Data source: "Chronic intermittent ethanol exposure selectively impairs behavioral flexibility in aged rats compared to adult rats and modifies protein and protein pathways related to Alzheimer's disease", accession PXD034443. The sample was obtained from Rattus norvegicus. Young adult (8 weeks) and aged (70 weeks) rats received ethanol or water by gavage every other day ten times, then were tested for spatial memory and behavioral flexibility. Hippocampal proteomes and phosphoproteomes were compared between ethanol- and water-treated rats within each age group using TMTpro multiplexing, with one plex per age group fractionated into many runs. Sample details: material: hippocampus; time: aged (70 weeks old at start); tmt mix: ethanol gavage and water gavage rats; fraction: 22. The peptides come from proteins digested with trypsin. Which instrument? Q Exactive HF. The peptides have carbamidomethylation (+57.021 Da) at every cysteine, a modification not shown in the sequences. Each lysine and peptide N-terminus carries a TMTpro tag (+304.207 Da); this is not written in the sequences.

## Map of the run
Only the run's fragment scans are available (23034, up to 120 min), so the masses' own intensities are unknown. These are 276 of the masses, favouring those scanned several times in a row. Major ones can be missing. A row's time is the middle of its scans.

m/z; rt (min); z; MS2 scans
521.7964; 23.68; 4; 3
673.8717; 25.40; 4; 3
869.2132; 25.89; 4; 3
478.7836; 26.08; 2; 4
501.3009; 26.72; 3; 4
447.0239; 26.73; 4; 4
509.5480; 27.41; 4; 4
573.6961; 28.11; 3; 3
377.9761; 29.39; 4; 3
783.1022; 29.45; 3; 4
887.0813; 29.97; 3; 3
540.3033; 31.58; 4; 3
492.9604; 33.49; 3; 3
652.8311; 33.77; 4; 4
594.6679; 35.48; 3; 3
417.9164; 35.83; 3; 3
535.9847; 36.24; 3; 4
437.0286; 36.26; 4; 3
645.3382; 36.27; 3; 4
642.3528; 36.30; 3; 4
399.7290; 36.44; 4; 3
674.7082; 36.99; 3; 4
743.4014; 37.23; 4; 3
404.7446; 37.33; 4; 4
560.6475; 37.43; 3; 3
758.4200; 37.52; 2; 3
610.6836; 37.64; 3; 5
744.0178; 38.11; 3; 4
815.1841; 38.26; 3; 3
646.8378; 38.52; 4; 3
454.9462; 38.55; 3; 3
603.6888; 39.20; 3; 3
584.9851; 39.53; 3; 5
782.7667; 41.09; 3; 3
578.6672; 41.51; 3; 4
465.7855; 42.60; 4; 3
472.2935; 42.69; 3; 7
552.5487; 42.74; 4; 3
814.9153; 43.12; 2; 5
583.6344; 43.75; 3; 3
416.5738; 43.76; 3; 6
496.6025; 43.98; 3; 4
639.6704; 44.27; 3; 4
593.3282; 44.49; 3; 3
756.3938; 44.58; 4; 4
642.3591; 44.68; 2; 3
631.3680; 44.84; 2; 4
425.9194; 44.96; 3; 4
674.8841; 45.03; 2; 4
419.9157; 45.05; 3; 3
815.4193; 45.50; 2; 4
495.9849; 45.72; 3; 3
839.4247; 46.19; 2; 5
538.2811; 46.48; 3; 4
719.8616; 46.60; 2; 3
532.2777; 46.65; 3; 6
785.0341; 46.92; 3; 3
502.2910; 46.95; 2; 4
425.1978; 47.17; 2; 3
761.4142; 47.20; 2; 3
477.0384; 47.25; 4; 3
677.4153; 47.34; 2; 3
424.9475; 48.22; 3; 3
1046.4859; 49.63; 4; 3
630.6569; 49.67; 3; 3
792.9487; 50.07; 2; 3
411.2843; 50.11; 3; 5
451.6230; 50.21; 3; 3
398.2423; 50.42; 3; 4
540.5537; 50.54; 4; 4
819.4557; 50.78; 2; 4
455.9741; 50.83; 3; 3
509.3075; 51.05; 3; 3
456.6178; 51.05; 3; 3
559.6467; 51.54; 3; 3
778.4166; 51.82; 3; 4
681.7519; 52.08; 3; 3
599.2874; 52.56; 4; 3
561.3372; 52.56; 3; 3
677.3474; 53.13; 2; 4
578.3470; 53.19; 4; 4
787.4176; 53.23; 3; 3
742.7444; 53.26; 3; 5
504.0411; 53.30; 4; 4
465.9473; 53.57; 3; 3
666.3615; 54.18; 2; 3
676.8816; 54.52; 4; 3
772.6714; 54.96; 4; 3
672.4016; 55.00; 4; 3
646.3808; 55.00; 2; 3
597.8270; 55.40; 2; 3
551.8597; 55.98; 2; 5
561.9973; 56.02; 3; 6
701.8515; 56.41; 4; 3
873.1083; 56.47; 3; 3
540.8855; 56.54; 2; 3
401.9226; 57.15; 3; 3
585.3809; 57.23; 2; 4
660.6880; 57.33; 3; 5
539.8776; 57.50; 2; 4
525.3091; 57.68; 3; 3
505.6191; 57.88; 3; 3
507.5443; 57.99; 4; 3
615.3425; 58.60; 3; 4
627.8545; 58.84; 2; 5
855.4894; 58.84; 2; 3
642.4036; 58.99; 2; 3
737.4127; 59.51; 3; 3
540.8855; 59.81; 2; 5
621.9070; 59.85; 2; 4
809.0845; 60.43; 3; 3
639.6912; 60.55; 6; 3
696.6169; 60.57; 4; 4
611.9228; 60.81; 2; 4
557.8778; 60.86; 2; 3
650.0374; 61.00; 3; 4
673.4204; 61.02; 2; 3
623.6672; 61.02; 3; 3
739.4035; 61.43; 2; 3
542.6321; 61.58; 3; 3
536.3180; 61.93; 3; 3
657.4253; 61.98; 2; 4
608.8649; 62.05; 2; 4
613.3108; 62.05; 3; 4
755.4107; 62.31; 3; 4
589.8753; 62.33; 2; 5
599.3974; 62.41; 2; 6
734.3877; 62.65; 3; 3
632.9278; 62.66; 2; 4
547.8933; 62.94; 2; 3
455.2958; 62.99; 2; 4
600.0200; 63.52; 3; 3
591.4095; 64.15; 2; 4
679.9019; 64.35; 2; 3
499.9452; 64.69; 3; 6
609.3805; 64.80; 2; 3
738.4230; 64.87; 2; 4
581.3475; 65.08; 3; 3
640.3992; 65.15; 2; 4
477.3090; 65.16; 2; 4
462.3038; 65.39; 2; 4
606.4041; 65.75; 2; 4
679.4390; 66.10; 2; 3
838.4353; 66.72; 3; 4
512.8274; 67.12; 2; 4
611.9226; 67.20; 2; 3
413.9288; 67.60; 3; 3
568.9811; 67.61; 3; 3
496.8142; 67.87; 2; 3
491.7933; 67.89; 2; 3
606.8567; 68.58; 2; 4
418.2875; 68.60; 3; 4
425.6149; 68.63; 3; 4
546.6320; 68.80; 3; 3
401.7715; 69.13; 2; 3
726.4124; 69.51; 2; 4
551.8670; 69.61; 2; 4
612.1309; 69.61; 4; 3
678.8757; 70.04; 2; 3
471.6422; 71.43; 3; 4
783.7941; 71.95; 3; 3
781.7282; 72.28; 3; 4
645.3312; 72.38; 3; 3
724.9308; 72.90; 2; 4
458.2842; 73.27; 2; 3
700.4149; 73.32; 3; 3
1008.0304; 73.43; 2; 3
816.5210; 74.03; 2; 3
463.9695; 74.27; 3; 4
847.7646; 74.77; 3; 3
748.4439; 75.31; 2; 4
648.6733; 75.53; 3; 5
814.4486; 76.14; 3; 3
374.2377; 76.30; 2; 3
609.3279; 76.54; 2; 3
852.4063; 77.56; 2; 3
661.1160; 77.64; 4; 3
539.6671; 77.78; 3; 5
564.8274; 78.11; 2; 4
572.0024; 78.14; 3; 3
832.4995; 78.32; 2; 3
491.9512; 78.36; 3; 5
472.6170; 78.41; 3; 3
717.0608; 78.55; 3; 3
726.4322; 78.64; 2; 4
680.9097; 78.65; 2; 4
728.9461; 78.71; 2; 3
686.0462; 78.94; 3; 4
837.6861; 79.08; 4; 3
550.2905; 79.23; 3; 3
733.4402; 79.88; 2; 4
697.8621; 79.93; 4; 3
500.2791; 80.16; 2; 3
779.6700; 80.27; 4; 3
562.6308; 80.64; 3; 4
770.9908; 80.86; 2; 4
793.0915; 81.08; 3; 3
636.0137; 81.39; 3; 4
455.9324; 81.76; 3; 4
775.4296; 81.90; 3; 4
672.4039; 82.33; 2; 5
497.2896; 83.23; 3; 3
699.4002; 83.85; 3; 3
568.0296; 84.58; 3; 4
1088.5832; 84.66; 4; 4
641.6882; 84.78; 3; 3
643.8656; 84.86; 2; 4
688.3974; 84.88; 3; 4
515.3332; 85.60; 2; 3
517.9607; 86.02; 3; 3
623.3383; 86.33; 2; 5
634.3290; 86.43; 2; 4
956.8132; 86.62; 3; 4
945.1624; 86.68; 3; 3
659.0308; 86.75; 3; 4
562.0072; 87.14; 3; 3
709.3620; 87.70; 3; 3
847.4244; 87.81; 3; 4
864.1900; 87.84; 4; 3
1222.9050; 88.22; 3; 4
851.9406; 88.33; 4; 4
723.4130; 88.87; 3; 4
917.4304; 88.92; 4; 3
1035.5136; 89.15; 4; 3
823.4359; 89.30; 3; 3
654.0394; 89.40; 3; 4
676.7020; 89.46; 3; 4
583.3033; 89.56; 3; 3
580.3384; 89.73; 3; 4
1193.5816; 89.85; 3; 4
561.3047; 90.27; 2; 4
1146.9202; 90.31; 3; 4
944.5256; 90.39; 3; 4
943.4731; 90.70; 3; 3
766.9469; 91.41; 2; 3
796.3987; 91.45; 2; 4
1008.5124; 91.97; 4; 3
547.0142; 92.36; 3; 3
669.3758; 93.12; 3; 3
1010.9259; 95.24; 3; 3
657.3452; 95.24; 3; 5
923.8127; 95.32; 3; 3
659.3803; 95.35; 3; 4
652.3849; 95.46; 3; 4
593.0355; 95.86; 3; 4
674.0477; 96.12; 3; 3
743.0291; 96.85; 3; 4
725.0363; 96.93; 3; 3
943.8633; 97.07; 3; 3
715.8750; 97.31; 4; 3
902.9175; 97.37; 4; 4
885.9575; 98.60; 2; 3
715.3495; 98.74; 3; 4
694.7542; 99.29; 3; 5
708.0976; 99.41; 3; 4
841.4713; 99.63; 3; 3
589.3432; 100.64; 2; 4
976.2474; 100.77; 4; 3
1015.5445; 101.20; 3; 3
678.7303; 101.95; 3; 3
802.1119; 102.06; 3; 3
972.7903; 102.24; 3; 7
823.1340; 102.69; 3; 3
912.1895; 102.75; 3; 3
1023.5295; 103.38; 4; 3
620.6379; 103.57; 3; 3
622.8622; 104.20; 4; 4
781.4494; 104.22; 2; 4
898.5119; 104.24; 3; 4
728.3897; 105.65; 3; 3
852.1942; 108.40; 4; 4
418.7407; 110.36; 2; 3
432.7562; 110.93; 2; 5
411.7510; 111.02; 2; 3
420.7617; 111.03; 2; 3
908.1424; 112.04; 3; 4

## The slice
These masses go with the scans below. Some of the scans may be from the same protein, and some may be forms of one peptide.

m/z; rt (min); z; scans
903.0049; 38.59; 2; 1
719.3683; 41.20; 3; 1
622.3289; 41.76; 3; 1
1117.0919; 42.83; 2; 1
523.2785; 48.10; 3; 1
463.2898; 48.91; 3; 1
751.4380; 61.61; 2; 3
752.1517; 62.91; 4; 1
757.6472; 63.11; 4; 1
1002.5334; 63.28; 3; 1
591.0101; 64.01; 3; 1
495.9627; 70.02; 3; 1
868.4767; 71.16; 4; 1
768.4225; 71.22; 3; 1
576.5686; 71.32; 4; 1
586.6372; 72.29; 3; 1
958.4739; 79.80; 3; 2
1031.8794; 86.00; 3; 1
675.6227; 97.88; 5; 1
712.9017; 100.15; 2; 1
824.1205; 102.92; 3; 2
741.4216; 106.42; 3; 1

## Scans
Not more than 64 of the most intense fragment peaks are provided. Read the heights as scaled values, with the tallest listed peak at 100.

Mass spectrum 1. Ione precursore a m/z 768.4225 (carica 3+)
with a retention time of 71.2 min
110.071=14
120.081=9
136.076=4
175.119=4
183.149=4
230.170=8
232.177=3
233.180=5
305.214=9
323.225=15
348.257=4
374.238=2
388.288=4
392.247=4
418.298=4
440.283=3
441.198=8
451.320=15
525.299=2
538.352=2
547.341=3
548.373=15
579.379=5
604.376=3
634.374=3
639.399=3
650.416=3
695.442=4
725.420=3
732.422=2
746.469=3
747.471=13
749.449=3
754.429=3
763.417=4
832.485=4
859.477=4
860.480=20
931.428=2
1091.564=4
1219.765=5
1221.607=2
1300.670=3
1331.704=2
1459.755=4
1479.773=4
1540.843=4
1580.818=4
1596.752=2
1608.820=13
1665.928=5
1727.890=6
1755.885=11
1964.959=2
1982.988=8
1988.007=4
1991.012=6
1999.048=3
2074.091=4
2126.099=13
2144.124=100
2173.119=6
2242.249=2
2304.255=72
Ion assignments:
y1 +K 451.320
y2 +P 548.373
y3 +F 695.442
y10 1540.843
b1 +S 392.247
b3 +LE 634.374
b4 +E 763.417
b7 +GRD 1091.564
b10 +FIQ 1479.773
b11 +E 1608.820
b12 +F 1755.885
b8-NH3 1221.607
a11 1580.818
a12 1727.890
imm F 120.081
whole tag 305.214
ID: SLEEGRDFIQEFPK
Confidence in the match: 99%
Runners-up: none found
From: Cytosolic Fe-S cluster assembly factor NUBP2 (Nubp2, Q68FS1)

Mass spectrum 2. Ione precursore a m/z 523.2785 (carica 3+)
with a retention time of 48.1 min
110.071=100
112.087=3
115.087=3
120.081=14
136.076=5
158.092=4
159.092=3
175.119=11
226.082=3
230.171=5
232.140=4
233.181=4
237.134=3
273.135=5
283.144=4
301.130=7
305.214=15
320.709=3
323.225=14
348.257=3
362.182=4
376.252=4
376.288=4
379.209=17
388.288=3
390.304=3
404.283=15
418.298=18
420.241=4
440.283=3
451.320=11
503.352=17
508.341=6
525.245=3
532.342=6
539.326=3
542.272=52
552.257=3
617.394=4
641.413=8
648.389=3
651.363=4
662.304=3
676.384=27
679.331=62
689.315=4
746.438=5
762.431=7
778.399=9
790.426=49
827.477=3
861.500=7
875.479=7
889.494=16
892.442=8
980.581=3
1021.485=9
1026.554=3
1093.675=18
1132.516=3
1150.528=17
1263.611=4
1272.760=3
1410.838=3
Ion assignments:
y1 +R 175.119
y2 +G 232.140
y3 +F 379.209
y4 +Y 542.272
y5 +H 679.331
y6 +V 778.399
y7 +N 892.442
y8 +E 1021.485
y9 +E 1150.528
b1 +L 418.298
b3 +EE 676.384
b4 +N 790.426
b5 +V 889.494
b6 +H 1026.554
y1-NH3 158.092
y3-NH3 362.182
y4-NH3 525.245
y5-NH3 662.304
y9-H2O 1132.516
a1 390.304
a3 648.389
a4 762.431
a5 861.500
int(VH) 237.134
int(HY-CO) 273.135
int(HY) 301.130
imm H 110.071
imm R-NH3 112.087
imm F 120.081
imm Y 136.076
whole tag 305.214
ID: LEENVHYFGR
Confidence in the match: 99%
Runners-up: none found
From: Complex I assembly factor ACAD9, mitochondrial (Acad9, B1WC61)

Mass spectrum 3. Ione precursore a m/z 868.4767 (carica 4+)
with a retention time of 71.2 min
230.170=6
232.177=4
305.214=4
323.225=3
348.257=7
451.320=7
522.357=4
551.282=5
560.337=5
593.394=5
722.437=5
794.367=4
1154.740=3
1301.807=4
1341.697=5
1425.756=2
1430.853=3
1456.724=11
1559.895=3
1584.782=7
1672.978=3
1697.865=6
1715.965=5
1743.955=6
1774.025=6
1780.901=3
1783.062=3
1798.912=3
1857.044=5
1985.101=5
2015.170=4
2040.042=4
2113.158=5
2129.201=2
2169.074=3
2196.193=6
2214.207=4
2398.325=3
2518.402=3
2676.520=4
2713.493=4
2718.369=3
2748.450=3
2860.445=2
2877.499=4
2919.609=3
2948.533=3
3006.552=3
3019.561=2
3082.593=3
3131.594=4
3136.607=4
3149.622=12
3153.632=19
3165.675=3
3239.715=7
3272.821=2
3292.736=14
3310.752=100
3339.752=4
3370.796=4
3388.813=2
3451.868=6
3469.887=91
Ion assignments:
y1 +K 451.320
y2 +A 522.357
y3 +A 593.394
y4 +E 722.437
y5 +K 1154.740
y6 +F 1301.807
y7 +E 1430.853
y8 +E 1559.895
y9 +L 1672.978
y10 +T 1774.025
y12 +QI 2015.170
b2 +MD 551.282
b4 +QD 794.367
b6 +KD 1341.697
b7 +D 1456.724
b8 +Q 1584.782
b9 +I 1697.865
b10 +T 1798.912
y13-NH3 2113.158
b10-H2O 1780.901
whole tag 305.214
ID: MDQDKDDQITLEEFKEAAK
Confidence in the match: 99%
Runners-up: none found
From: Hippocalcin-like protein 4 (Hpcal4, P35332)

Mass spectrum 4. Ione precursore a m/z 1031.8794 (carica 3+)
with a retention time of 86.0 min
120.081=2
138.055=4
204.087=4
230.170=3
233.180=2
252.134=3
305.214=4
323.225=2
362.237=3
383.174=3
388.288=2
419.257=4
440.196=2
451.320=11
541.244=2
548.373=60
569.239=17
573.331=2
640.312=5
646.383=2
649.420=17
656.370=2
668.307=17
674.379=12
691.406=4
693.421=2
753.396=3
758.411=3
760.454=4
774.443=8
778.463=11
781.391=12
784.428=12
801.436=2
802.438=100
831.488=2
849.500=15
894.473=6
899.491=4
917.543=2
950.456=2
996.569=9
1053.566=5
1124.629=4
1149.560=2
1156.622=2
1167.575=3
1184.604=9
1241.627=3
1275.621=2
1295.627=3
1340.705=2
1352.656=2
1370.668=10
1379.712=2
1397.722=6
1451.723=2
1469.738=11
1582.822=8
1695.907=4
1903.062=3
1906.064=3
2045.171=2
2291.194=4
Ion assignments:
y1 +K 451.320
y2 +P 548.373
y3 +T 649.420
y4 +E 778.463
y5 +A 849.500
y6 +F 996.569
y7 +Q 1124.629
y9 +SE 1340.705
y10 +G 1397.722
y19 2291.194
b1 +G 362.237
b2 +G 419.257
b4 +PG 573.331
b5 +T 674.379
b6 +Q 802.438
b7 +P 899.491
b9 +PG 1053.566
b10 +M 1184.604
b11 +G 1241.627
b12 +E 1370.668
b13 +V 1469.738
b14 +L 1582.822
b15 +L 1695.907
y4-H2O 760.454
y5-H2O 831.488
y10-H2O 1379.712
b5-H2O 656.370
b6-H2O 784.428
b10-NH3 1167.575
b12-H2O 1352.656
b13-H2O 1451.723
a5 646.383
a6 774.443
int(PPG) 252.134
int(PPGM) 383.174
int(PPGMG) 440.196
int(PPGMGE) 569.239
imm F 120.081
whole tag 305.214
ID: GGPGTQPPGMGEVLLGSEQFAETPK via the M+1 peak
Confidence in the match: 99%
Runners-up: none found
From: SLIT and NTRK-like family, member 3 (Slitrk3, D4A062)

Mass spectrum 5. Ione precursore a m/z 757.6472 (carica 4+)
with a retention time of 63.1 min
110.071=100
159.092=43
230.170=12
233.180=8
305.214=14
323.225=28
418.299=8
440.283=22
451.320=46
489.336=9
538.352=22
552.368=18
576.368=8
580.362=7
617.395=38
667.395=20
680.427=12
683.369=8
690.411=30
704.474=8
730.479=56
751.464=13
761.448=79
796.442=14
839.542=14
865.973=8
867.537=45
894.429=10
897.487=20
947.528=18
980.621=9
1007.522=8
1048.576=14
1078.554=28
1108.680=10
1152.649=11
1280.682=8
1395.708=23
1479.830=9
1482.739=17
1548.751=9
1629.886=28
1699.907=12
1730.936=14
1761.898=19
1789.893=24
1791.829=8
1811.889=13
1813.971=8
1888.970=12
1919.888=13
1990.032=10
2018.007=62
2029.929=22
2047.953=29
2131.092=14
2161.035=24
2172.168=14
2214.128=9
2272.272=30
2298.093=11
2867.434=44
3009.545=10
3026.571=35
Ion assignments: -
ID: unknown

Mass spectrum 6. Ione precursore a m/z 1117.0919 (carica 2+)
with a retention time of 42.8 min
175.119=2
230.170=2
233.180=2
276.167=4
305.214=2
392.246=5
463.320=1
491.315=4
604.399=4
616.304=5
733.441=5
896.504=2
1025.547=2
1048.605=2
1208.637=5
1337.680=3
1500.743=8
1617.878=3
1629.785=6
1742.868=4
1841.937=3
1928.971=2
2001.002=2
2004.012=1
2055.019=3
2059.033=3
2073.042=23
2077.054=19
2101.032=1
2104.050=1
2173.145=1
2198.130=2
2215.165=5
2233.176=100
Ion assignments:
y1 +R 175.119
y2 +T 276.167
y5 +PNE 616.304
y6 +K 1048.605
y7 +C 1208.637
y8 +E 1337.680
y9 +Y 1500.743
y10 +E 1629.785
y11 +I 1742.868
y12 +V 1841.937
b1 +S 392.246
b2 +V 491.315
b3 +I 604.399
b4 +E 733.441
b5 +Y 896.504
b6 +E 1025.547
b8 +CK 1617.878
a2 463.320
precursor 2233.176
whole tag 305.214
ID: SVIEYECKPNETR
Confidence in the match: 99%
Runners-up: none found
From: CB1 cannabinoid receptor-interacting protein 1 (Cnrip1, Q5M7A7)

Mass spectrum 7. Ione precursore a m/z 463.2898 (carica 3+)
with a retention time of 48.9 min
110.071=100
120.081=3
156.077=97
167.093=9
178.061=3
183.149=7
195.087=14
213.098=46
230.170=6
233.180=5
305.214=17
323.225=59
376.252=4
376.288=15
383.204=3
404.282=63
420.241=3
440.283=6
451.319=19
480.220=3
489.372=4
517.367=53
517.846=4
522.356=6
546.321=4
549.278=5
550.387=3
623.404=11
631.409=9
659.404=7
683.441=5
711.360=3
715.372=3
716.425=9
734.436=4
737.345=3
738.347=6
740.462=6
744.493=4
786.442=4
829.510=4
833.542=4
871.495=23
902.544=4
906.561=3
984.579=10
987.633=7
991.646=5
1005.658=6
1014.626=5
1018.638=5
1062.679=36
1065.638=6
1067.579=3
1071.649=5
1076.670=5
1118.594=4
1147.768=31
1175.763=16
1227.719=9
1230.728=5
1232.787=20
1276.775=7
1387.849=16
Ion assignments: -
ID: not identified

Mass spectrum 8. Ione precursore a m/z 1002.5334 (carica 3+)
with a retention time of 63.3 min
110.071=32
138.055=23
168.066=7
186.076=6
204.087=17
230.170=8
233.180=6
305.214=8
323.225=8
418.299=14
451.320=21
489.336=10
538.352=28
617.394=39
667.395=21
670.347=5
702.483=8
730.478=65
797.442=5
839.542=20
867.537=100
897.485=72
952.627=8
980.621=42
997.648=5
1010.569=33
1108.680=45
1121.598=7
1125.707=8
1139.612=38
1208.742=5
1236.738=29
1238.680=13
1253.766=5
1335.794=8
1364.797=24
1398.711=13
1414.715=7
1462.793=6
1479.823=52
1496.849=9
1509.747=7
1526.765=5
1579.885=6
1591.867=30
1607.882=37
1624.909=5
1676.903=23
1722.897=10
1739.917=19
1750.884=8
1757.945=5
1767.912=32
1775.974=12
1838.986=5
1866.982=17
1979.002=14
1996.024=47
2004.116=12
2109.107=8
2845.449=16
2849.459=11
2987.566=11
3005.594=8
Ion assignments:
y1 +K 451.320
y2 +S 538.352
y3 +E 667.395
y5 +TE 897.485
y6 +I 1010.569
y7 +E 1139.612
y8 +V 1238.680
y9 +C 1398.711
y10 +Q 1526.765
b1 +L 418.299
b2 +A 489.336
b3 +Q 617.394
b4 +I 730.478
b5 +H 867.537
b6 +I 980.621
b7 +Q 1108.680
b8 +Q 1236.738
b9 +Q 1364.797
b10 +D 1479.823
b11 +Q 1607.882
b12 +C 1767.912
b13 +V 1866.982
b14 +E 1996.024
b15 +I 2109.107
y7-H2O 1121.598
y10-NH3 1509.747
b10-NH3 1462.793
b12-NH3 1750.884
b14-NH3 1979.002
a4 702.483
a5 839.542
a6 952.627
a8 1208.742
a11 1579.885
a12 1739.917
a13 1838.986
precursor 3005.594
imm H 110.071
whole tag 305.214
ID: LAQIHIQQQDQCVEITEESK
Confidence in the match: 99%
Runners-up: none found
From: Dynactin 3-like 1 (Dctn3l1, A0ABK0LUS4)

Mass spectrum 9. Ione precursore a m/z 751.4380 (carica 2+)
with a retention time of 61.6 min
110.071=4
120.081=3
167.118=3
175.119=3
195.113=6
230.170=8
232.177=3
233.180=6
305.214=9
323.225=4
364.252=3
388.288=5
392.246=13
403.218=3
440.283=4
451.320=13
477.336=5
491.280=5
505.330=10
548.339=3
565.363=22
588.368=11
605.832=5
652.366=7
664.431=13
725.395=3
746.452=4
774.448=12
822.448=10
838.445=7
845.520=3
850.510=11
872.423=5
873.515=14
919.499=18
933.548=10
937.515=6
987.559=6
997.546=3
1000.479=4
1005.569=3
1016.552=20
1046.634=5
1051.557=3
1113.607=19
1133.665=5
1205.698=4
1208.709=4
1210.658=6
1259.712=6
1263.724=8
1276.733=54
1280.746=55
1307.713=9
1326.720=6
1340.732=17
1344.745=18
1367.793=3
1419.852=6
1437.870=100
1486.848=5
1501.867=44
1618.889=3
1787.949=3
Ion assignments:
y1 +K 451.320
y2 +N 565.363
y3 +V 664.431
y4 +W 850.510
y5 +M[+15.9949] 997.546
b1 +S 392.246
b2 +L 505.330
b3 +M[+15.9949] 652.366
b4 +W 838.445
b5 +V 937.515
b6 +N 1051.557
y2-NH3 548.339
y5-CH4SO 933.548
y6-CH4SO 1046.634
b3-CH4SO 588.368
b4-CH4SO 774.448
b5-CH4SO 873.515
b5-H2O 919.499
b6-CH4SO 987.559
a1 364.252
a2 477.336
precursor 1501.867
whole tag 305.214
ID: SLM[+15.9949]WVNK
Confidence in the match: 99%
Runners-up: none found
From: CB1 cannabinoid receptor-interacting protein 1 (Cnrip1, Q5M7A7)

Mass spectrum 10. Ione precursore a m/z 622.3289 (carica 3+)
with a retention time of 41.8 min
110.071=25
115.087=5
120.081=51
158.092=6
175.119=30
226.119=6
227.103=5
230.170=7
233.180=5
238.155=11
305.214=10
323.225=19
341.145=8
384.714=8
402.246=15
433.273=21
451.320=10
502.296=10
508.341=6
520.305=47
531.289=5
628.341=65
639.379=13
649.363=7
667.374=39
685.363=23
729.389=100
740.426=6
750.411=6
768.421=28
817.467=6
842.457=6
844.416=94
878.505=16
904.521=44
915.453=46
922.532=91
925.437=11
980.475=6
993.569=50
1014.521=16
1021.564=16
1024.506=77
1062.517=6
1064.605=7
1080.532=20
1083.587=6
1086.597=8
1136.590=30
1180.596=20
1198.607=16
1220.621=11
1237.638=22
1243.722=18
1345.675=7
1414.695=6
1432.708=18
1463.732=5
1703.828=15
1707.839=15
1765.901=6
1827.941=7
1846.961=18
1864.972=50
Ion assignments:
y1 +R 175.119
y3 +NL 402.246
y4 +E 531.289
y5 +P 628.341
y6 +T 729.389
y7 +D 844.416
y8 +A 915.453
y9 +V 1014.521
y11 +TT[-18.0106] 1198.607
y12 +F 1345.675
y13 +S 1432.708
b1 +Q 433.273
b2 +S 520.305
b3 +F 667.374
b4 +T 768.421
b7 +T[-18.0106]VA 1021.564
b8 +D 1136.590
b9 +T 1237.638
b11 +PE 1463.732
y1-NH3 158.092
y10-NH3 1080.532
y11-H2O 1180.596
y13-H2O 1414.695
b2-H2O 502.296
b3-H2O 649.363
b4-H2O 750.411
b9-NH3 1220.621
a3 639.379
a4 740.426
a7 993.569
precursor 1864.972
int(PE) 227.103
int(PEN) 341.145
imm F 120.081
whole tag 305.214
ID: QSFTT[-18.0106]VADTPENLR
Confidence in the match: 90%
Runners-up: none found
From: Lasp-2 (Nebl, A6JM82)

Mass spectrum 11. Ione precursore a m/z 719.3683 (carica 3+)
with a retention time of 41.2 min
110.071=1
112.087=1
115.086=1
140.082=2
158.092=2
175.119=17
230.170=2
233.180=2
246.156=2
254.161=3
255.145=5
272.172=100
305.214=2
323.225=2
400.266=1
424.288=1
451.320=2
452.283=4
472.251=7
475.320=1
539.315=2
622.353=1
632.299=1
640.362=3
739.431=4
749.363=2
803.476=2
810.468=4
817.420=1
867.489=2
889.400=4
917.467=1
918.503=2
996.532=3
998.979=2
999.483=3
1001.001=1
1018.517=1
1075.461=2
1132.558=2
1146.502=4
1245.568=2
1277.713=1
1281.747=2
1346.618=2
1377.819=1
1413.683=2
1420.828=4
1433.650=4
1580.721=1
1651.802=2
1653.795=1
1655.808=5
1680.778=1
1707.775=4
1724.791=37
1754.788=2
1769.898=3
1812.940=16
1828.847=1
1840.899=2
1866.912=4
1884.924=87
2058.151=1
Ion assignments:
y1 +R 175.119
y2 +P 272.172
y13 1346.618
b1 +F 452.283
b2 +S 539.315
b3 +T 640.362
b4 +V 739.431
b5 +A 810.468
b6 +G 867.489
b7 +E 996.532
b12 1413.683
b15 +TVR 1769.898
b16 +D 1884.924
y1-NH3 158.092
y2-H2O 254.161
y2-NH3 255.145
y9-NH3 999.483
b3-H2O 622.353
b16-H2O 1866.912
a1 424.288
int(DTVR) 472.251
imm R-NH3 112.087
whole tag 305.214
ID: FSTVAGESGSADTVRDPR
Confidence in the match: 99%
Runners-up: none found
From: Catalase (Cat, P04762)

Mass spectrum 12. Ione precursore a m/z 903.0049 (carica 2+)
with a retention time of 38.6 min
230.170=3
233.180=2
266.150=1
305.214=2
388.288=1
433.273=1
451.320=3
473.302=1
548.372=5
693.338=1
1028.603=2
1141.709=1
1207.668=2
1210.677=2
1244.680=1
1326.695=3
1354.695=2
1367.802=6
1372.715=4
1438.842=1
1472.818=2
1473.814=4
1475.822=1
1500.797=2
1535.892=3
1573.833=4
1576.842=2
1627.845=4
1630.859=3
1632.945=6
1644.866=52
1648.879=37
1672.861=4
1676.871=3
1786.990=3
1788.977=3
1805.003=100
Ion assignments:
y1 +K 451.320
y8 1244.680
b1 +Q 433.273
b9 1354.695
a9 1326.695
precursor 1805.003
whole tag 305.214
ID: QQSELQSQVK + a sodium ion in place of a proton (+21.982 Da) (site open)
Confidence in the match: 40%
Runners-up: none found
From: Lasp-2 (Nebl, A6JM82), if the peptide is right

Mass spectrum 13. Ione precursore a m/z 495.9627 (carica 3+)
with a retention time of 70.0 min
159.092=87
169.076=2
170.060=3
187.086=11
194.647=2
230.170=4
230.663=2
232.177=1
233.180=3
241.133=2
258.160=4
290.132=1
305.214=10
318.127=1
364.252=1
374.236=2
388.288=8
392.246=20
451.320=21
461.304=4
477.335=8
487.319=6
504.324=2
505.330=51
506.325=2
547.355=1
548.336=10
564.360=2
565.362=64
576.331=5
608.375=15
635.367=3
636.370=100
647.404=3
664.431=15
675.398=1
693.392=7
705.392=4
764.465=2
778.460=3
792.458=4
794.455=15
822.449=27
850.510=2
Against scan 9, this peptide measures about 16.00 Da lighter. Shared peaks include scan 9's b1, b2, y1, y2, y3 and y4. Moved by the same mass: that scan's b3 to 636.370, b4 to 822.449.
Ion assignments:
y1 +K 451.320
y2 +N 565.362
y3 +V 664.431
y4 +W 850.510
b1 +S 392.246
b2 +L 505.330
b3 +M 636.370
b4 +W 822.449
y2-H2O 547.355
y2-NH3 548.336
y3-NH3 647.404
b2-H2O 487.319
a1 364.252
a2 477.335
a3 608.375
a4 794.455
int(MW-CO) 290.132
int(MW) 318.127
imm W 159.092
whole tag 305.214
ID: SLMWVNK
Confidence in the match: 99%
Runners-up: none found
From: CB1 cannabinoid receptor-interacting protein 1 (Cnrip1, Q5M7A7)

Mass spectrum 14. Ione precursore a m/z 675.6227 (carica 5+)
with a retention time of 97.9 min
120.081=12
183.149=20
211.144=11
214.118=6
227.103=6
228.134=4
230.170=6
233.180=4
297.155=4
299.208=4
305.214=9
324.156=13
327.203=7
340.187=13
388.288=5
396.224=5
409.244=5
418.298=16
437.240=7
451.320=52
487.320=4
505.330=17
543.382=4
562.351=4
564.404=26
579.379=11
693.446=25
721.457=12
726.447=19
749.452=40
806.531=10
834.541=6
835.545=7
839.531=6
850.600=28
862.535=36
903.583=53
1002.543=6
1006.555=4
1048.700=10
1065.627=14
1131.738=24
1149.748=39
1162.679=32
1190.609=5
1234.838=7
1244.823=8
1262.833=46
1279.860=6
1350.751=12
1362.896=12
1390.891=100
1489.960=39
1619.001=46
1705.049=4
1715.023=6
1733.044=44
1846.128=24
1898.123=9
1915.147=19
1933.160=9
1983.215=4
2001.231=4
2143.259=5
Ion assignments:
y1 +K 451.320
y2 +L 564.404
y3 +E 693.446
y4 +L 806.531
y5 +P 903.583
b1 +I 418.298
b2 +K 850.600
b4 +PT 1048.700
b5 +T 1149.748
b6 +L 1262.833
b7 +Q 1390.891
b8 +V 1489.960
b9 +E 1619.001
b10 +N 1733.044
b11 +I 1846.128
b12 +S 1933.160
b5-H2O 1131.738
b6-H2O 1244.823
b10-H2O 1715.023
b12-H2O 1915.147
b15-NH3 2143.259
a6 1234.838
a7 1362.896
a10 1705.049
int(PL-CO) 183.149
int(PL) 211.144
int(GGV) 214.118
int(QV) 228.134
int(IGGV) 327.203
int(PLE) 340.187
whole tag 305.214
ID: IKPTTLQVENISIGGVLVPLELK
Confidence in the match: 99%
Runners-up: none found
From: CB1 cannabinoid receptor-interacting protein 1 (Cnrip1, Q5M7A7)

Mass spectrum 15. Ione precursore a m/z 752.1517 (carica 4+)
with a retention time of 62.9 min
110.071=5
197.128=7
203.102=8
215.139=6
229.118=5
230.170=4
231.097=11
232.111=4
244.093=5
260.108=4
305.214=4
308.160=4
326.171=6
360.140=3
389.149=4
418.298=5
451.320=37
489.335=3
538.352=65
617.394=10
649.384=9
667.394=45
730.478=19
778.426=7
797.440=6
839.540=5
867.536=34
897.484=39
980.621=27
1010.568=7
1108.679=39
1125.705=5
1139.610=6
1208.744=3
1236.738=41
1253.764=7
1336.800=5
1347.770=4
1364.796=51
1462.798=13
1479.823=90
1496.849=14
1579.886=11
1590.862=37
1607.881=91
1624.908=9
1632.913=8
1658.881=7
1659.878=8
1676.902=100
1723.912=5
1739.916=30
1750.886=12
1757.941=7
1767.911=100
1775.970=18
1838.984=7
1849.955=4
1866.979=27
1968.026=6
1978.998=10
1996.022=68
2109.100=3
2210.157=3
The same neutral mass as scan 8, at another charge and at about the same time. The peaks in common include that scan's b14, b15, y1, y2, y3, y5, y6 and y7.
Ion assignments:
y1 +K 451.320
y2 +S 538.352
y3 +E 667.394
y5 +TE 897.484
y6 +I 1010.568
y7 +E 1139.610
b1 +L 418.298
b2 +A 489.335
b3 +Q 617.394
b4 +I 730.478
b5 +H 867.536
b6 +I 980.621
b7 +Q 1108.679
b8 +Q 1236.738
b9 +Q 1364.796
b10 +D 1479.823
b11 +Q 1607.881
b12 +C 1767.911
b13 +V 1866.979
b14 +E 1996.022
b15 +I 2109.100
b16 +T 2210.157
y3-H2O 649.384
y4-H2O 778.426
b9-NH3 1347.770
b10-NH3 1462.798
b11-NH3 1590.862
b12-NH3 1750.886
b13-NH3 1849.955
b14-NH3 1978.998
a5 839.540
a8 1208.744
a9 1336.800
a11 1579.886
a12 1739.916
a13 1838.984
a14 1968.026
int(IT-H2O) 197.128
int(TE-CO) 203.102
int(IT) 215.139
int(VE) 229.118
int(TE) 231.097
int(CV-CO) 232.111
int(QD) 244.093
int(CV) 260.108
int(TEE) 360.140
int(CVE) 389.149
imm H 110.071
whole tag 305.214
ID: LAQIHIQQQDQCVEITEESK
Confidence in the match: 99%
Runners-up: none found
From: Dynactin 3-like 1 (Dctn3l1, A0ABK0LUS4)

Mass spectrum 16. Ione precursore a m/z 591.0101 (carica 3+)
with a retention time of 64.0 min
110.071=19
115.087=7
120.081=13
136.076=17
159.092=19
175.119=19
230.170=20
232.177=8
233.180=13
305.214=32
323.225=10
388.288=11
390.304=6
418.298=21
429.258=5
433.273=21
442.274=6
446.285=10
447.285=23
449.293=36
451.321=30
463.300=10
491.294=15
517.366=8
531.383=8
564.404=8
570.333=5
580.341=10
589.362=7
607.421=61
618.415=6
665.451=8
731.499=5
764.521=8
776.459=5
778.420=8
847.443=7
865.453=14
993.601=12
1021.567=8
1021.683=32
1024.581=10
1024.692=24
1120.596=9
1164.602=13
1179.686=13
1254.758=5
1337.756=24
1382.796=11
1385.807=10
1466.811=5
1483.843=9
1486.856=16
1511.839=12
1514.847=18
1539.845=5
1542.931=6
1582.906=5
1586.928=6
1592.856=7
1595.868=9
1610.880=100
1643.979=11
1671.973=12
Ion assignments:
y1 +R 175.119
y2 +K 607.421
y6 993.601
y7 +W 1179.686
b1 +W 491.294
b3 +TW 778.420
b4 +S 865.453
b7 +IAD 1164.602
y4-NH3 776.459
b4-H2O 847.443
a1 463.300
imm W 159.092
whole tag 305.214
ID: WTWSIADKR
Confidence in the match: 99%
Runners-up: none found
From: Elongation of very long chain fatty acids protein 4 (Elovl4, A6I1R8)

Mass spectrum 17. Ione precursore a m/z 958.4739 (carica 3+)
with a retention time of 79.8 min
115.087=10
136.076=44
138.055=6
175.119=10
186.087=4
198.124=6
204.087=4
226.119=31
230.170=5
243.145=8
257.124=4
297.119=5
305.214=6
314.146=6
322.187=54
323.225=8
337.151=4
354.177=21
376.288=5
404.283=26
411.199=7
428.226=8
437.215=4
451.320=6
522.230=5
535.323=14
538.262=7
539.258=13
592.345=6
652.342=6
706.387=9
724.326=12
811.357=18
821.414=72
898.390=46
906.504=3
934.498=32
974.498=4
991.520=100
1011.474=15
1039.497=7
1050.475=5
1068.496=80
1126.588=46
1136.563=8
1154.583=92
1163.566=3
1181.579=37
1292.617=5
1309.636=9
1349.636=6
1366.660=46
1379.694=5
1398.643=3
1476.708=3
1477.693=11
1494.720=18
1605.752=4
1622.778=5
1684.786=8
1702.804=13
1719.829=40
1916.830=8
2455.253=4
Ion assignments:
y1 +R 175.119
y2 +F 322.187
y3 +D 437.215
y4 +T 538.262
y6 +GE 724.326
y7 +S 811.357
y8 +S 898.390
y9 +L 1011.474
y10 +G 1068.496
y11 +L 1181.579
y12 +Q 1309.636
y13 +G 1366.660
y14 +Q 1494.720
y15 +Q 1622.778
y16 +P 1719.829
b1 +V 404.283
b2 +M 535.323
b3 +G 592.345
b4 +N 706.387
b5 +D 821.414
b6 +L 934.498
b7 +G 991.520
b8 +Y 1154.583
b10 +PQ 1379.694
y10-H2O 1050.475
y11-H2O 1163.566
y12-NH3 1292.617
y13-NH3 1349.636
y14-H2O 1476.708
y14-NH3 1477.693
y15-NH3 1605.752
y16-NH3 1702.804
b7-NH3 974.498
b8-H2O 1136.563
a1 376.288
a6 906.504
a8 1126.588
int(QG) 186.087
int(PQ-CO) 198.124
int(PQ) 226.119
int(QQ) 257.124
int(QQG) 314.146
int(PQQ) 354.177
int(PQQG) 411.199
int(PQQGQ) 539.258
int(PQQGQL) 652.342
imm Y 136.076
whole tag 305.214
ID: VMGNDLGYPQQGQLGLSSGETDFR
Confidence in the match: 99%
Runners-up: none found
From: Glucocorticoid receptor (Nr3c1, P06536)

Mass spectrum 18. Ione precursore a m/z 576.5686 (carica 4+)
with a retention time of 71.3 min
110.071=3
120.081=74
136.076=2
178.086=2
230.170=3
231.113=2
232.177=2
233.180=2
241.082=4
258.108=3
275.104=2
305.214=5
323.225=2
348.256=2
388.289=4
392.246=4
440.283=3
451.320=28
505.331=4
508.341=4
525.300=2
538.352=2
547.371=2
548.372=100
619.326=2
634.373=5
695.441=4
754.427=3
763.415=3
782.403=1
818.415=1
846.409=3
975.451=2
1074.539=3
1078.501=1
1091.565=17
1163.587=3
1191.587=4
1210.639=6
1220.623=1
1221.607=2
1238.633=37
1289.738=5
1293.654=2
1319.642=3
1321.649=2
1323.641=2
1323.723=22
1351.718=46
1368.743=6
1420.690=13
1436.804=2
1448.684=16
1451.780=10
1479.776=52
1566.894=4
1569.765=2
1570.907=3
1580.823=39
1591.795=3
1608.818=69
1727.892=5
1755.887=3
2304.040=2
The same neutral mass as scan 1, at another charge and at about the same time. Shared peaks include that scan's b4, b7, b10, b11, b12, y1, y2 and y3.
Ion assignments:
y1 +K 451.320
y2 +P 548.372
y3 +F 695.441
b1 +S 392.246
b2 +L 505.331
b3 +E 634.373
b4 +E 763.415
b7 +GRD 1091.565
b8 +F 1238.633
b9 +I 1351.718
b10 +Q 1479.776
b11 +E 1608.818
b12 +F 1755.887
b7-NH3 1074.539
b8-H2O 1220.623
b8-NH3 1221.607
b11-NH3 1591.795
a8 1210.639
a9 1323.723
a10 1451.780
a11 1580.823
a12 1727.892
int(QE) 258.108
imm F 120.081
whole tag 305.214
ID: SLEEGRDFIQEFPK
Confidence in the match: 99%
Runners-up: none found
From: Cytosolic Fe-S cluster assembly factor NUBP2 (Nubp2, Q68FS1)

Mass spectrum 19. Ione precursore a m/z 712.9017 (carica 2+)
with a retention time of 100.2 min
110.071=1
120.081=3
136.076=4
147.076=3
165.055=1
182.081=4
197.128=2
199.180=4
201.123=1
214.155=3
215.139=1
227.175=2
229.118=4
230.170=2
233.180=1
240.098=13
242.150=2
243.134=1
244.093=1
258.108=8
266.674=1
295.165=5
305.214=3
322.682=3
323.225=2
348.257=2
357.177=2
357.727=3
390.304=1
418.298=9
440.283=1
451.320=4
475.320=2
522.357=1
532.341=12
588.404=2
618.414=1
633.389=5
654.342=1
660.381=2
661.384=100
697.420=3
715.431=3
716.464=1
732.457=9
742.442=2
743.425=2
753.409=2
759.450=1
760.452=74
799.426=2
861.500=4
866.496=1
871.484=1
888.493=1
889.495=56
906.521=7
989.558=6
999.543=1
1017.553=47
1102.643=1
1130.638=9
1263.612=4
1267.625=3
Ion assignments:
y1 +Y 182.081
y2 +L 295.165
b1 +L 418.298
b2 +N 532.341
b3 +E 661.384
b4 +V 760.452
b5 +E 889.495
b6 +Q 1017.553
b7 +L 1130.638
b4-H2O 742.442
b4-NH3 743.425
b5-H2O 871.484
b6-H2O 999.543
a1 390.304
a3 633.389
a4 732.457
a5 861.500
a6 989.558
a7 1102.643
int(LL-CO) 199.180
int(EV-CO) 201.123
int(QL-CO) 214.155
int(LL) 227.175
int(EV) 229.118
int(EQ-H2O) 240.098
int(QL) 242.150
int(NE) 244.093
int(EQ) 258.108
int(VEQ) 357.177
imm Y 136.076
whole tag 305.214
ID: LNEVEQLLY
Confidence in the match: 99%
Runners-up: none found
From: Kinesin-associated protein 3 (Kifap3, A0A0G2K0P1)

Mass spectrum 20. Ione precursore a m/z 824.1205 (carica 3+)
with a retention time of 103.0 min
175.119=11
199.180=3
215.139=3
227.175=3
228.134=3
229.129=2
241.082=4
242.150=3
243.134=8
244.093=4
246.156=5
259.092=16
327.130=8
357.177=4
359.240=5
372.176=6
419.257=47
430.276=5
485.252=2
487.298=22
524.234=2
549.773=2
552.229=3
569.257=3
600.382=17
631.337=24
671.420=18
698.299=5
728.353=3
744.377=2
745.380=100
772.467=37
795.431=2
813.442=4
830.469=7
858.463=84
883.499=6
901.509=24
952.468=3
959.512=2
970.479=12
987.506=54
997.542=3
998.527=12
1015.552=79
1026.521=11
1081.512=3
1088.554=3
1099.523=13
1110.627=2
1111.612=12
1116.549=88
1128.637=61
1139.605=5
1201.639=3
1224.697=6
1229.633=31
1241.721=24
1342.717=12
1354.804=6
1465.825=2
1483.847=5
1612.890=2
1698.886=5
Ion assignments:
y1 +R 175.119
y2 +A 246.156
y3 +L 359.240
y4 +A 430.276
y5 +G 487.298
y6 +L 600.382
y7 +A 671.420
y8 +T 772.467
y9 +E 901.509
y10 +N 1015.552
y11 +L 1128.637
y12 +L 1241.721
y13 +L 1354.804
y14 +E 1483.847
y15 +E 1612.890
b1 +N 419.257
b3 +PD 631.337
b4 +N 745.380
b5 +L 858.463
b6 +E 987.506
b7 +E 1116.549
b8 +L 1229.633
b9 +L 1342.717
b12 +LNE 1698.886
y2-NH3 229.129
y9-H2O 883.499
y10-H2O 997.542
y10-NH3 998.527
y11-H2O 1110.627
y11-NH3 1111.612
y12-NH3 1224.697
y14-H2O 1465.825
b4-NH3 728.353
b6-NH3 970.479
b7-NH3 1099.523
a5 830.469
a6 959.512
a7 1088.554
a8 1201.639
int(LL-CO) 199.180
int(LE-CO) 215.139
int(LL) 227.175
int(NL) 228.134
int(EE-H2O) 241.082
int(ALG) 242.150
int(LE) 243.134
int(NE) 244.093
int(EE) 259.092
int(PDN) 327.130
int(NLE) 357.177
int(LEE) 372.176
int(PDNLE) 569.257
int(PDNLEE) 698.299
ID: NPDNLEELLLNETALGALAR
Confidence in the match: 99%
Runners-up: none found
From: Kinesin-associated protein 3 (Kifap3, A0A0G2K0P1)

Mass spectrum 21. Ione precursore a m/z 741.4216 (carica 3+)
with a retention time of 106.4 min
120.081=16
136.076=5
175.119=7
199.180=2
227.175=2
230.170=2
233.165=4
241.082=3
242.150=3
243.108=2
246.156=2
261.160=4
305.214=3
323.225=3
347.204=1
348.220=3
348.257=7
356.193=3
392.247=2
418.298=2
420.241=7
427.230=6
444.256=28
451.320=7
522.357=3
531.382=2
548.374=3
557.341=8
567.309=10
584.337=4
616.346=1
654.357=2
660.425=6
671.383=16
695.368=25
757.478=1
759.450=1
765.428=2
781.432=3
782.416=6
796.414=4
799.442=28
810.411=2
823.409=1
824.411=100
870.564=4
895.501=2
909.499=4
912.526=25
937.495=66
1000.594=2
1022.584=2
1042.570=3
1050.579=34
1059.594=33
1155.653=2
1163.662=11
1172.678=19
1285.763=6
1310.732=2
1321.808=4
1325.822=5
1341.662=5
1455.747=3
Ion assignments:
y1 +R 175.119
y2 +A 246.156
y3 +T 347.204
y4 +P 444.256
y5 +L 557.341
y6 +N 671.383
y7 +Q 799.442
y8 +L 912.526
y9 +F 1059.594
y10 +L 1172.678
y11 +L 1285.763
b1 +D 420.241
b2 +F 567.309
b3 +Q 695.368
b4 +E 824.411
b5 +L 937.495
b6 +L 1050.579
b7 +L 1163.662
b8 +F 1310.732
y4-NH3 427.230
y6-NH3 654.357
y7-H2O 781.432
y7-NH3 782.416
y8-NH3 895.501
y9-NH3 1042.570
y10-NH3 1155.653
a1 392.247
a4 796.414
a5 909.499
a6 1022.584
int(LL-CO) 199.180
int(LL) 227.175
int(LF-CO) 233.165
int(LQ) 242.150
int(QN) 243.108
int(LF) 261.160
int(LQN) 356.193
imm F 120.081
whole tag 305.214
ID: DFQELLLFLQNLPTAR
Confidence in the match: 99%
Runners-up: none found
From: TBC1 domain family, member 22a (Tbc1d22a, A0A8I5ZPV1)

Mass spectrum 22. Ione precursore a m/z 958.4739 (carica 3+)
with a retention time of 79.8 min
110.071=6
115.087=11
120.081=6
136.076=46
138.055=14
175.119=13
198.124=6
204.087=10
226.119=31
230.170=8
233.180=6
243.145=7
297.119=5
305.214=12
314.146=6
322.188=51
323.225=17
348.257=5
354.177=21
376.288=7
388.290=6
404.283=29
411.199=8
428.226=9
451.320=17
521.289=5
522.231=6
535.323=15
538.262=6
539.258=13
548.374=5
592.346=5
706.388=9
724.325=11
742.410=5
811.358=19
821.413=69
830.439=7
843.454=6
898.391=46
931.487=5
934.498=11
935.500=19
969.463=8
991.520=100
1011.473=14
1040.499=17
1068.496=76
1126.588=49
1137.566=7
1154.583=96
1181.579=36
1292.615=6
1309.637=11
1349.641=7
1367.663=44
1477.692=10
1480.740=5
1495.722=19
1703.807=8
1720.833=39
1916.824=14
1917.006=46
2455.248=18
Same precursor as scan 17 and at about the same time. Recurring here: scan 17's y4, y6, y7, y8, y9, y10, y11 and y12.
Ion assignments:
y1 +R 175.119
y2 +F 322.188
y4 +TD 538.262
y6 +GE 724.325
y7 +S 811.358
y8 +S 898.391
y9 +L 1011.473
y10 +G 1068.496
y11 +L 1181.579
y12 +Q 1309.637
b1 +V 404.283
b2 +M 535.323
b3 +G 592.346
b4 +N 706.388
b5 +D 821.413
b6 +L 934.498
b7 +G 991.520
b8 +Y 1154.583
y12-NH3 1292.615
y13-NH3 1349.641
y14-NH3 1477.692
b8-NH3 1137.566
a1 376.288
a8 1126.588
int(PQ-CO) 198.124
int(PQ) 226.119
int(QQG) 314.146
int(PQQ) 354.177
int(PQQG) 411.199
int(PQQGQ) 539.258
imm F 120.081
imm Y 136.076
whole tag 305.214
ID: VMGNDLGYPQQGQLGLSSGETDFR
Confidence in the match: 99%
Runners-up: none found
From: Glucocorticoid receptor (Nr3c1, P06536)

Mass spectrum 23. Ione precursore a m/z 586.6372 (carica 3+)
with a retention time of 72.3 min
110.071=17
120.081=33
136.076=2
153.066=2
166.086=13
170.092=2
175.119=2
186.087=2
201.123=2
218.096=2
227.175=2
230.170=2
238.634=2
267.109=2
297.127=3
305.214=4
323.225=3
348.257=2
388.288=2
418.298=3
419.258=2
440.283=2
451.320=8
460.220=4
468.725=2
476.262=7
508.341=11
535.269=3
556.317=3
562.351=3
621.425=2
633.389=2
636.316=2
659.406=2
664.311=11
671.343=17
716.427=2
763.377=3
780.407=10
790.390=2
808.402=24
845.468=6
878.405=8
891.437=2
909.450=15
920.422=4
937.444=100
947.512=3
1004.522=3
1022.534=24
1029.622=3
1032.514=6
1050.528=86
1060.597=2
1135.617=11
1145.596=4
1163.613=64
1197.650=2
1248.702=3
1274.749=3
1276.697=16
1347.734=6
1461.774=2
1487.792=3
Ion assignments:
y1 +F 166.086
y2 +M 297.127
b1 +N 419.258
b2 +H 556.317
b3 +D 671.343
b4 +H 808.402
b5 +E 937.444
b6 +I 1050.528
b7 +L 1163.613
b8 +L 1276.697
b9 +A 1347.734
b10 +N 1461.774
b4-H2O 790.390
b5-NH3 920.422
b5-H2O++ 460.220
b6-H2O 1032.514
b7-H2O 1145.596
a4 780.407
a5 909.450
a6 1022.534
a7 1135.617
a8 1248.702
int(AN) 186.087
int(IL) 227.175
int(HE) 267.109
imm H 110.071
imm F 120.081
whole tag 305.214
ID: NHDHEILLANMF
Confidence in the match: 99%
Runners-up: none found
From: Complex I assembly factor ACAD9, mitochondrial (Acad9, B1WC61)

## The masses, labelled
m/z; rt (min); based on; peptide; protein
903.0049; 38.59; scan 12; QQSELQSQVK plus a sodium ion in place of a proton (+21.982 Da), site not determined (only a guess); Nebl, if the peptide is right
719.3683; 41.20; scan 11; FSTVAGESGSADTVRDPR; Cat
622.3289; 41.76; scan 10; QSFTT[-18.0106]VADTPENLR; Nebl
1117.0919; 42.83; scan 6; SVIEYECKPNETR; Cnrip1
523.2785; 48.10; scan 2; LEENVHYFGR; Acad9
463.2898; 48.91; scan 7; unknown; -
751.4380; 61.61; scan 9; SLM[+15.9949]WVNK; Cnrip1
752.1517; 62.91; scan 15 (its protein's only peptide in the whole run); LAQIHIQQQDQCVEITEESK; Dctn3l1 (rests on one peptide)
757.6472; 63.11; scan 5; unknown; -
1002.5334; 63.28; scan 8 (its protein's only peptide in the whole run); LAQIHIQQQDQCVEITEESK; Dctn3l1 (rests on one peptide)
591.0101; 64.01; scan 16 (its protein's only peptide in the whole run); WTWSIADKR; Elovl4 (rests on one peptide)
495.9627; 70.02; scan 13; SLMWVNK; Cnrip1
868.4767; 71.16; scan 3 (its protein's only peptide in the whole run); MDQDKDDQITLEEFKEAAK; Hpcal4 (rests on one peptide)
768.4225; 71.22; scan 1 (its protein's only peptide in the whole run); SLEEGRDFIQEFPK; Nubp2 (rests on one peptide)
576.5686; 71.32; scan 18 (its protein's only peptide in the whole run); SLEEGRDFIQEFPK; Nubp2 (rests on one peptide)
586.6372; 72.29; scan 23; NHDHEILLANMF; Acad9
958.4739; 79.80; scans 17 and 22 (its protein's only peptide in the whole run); VMGNDLGYPQQGQLGLSSGETDFR; Nr3c1 (rests on one peptide)
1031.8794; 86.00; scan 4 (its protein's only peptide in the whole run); GGPGTQPPGMGEVLLGSEQFAETPK via the M+1 peak; Slitrk3 (rests on one peptide)
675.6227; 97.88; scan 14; IKPTTLQVENISIGGVLVPLELK; Cnrip1
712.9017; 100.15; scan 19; LNEVEQLLY; Kifap3
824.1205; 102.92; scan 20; NPDNLEELLLNETALGALAR; Kifap3
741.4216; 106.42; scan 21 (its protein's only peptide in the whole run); DFQELLLFLQNLPTAR; Tbc1d22a (rests on one peptide)

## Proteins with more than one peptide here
- Scans 2 and 23: 2 peptides of Complex I assembly factor ACAD9, mitochondrial (Acad9, B1WC61). These scans cover residues 505-514 and 564-575 of its 625 residues.
- Scans 6, 9, 13 and 14: 3 peptides of CB1 cannabinoid receptor-interacting protein 1 (Cnrip1, Q5M7A7). These scans cover residues 52-74 and 141-160 of its 164 residues.
- Scans 19 and 20: 2 peptides of Kinesin-associated protein 3 (Kifap3, A0A0G2K0P1). These scans cover residues 102-110 and 178-197 of its 838 residues.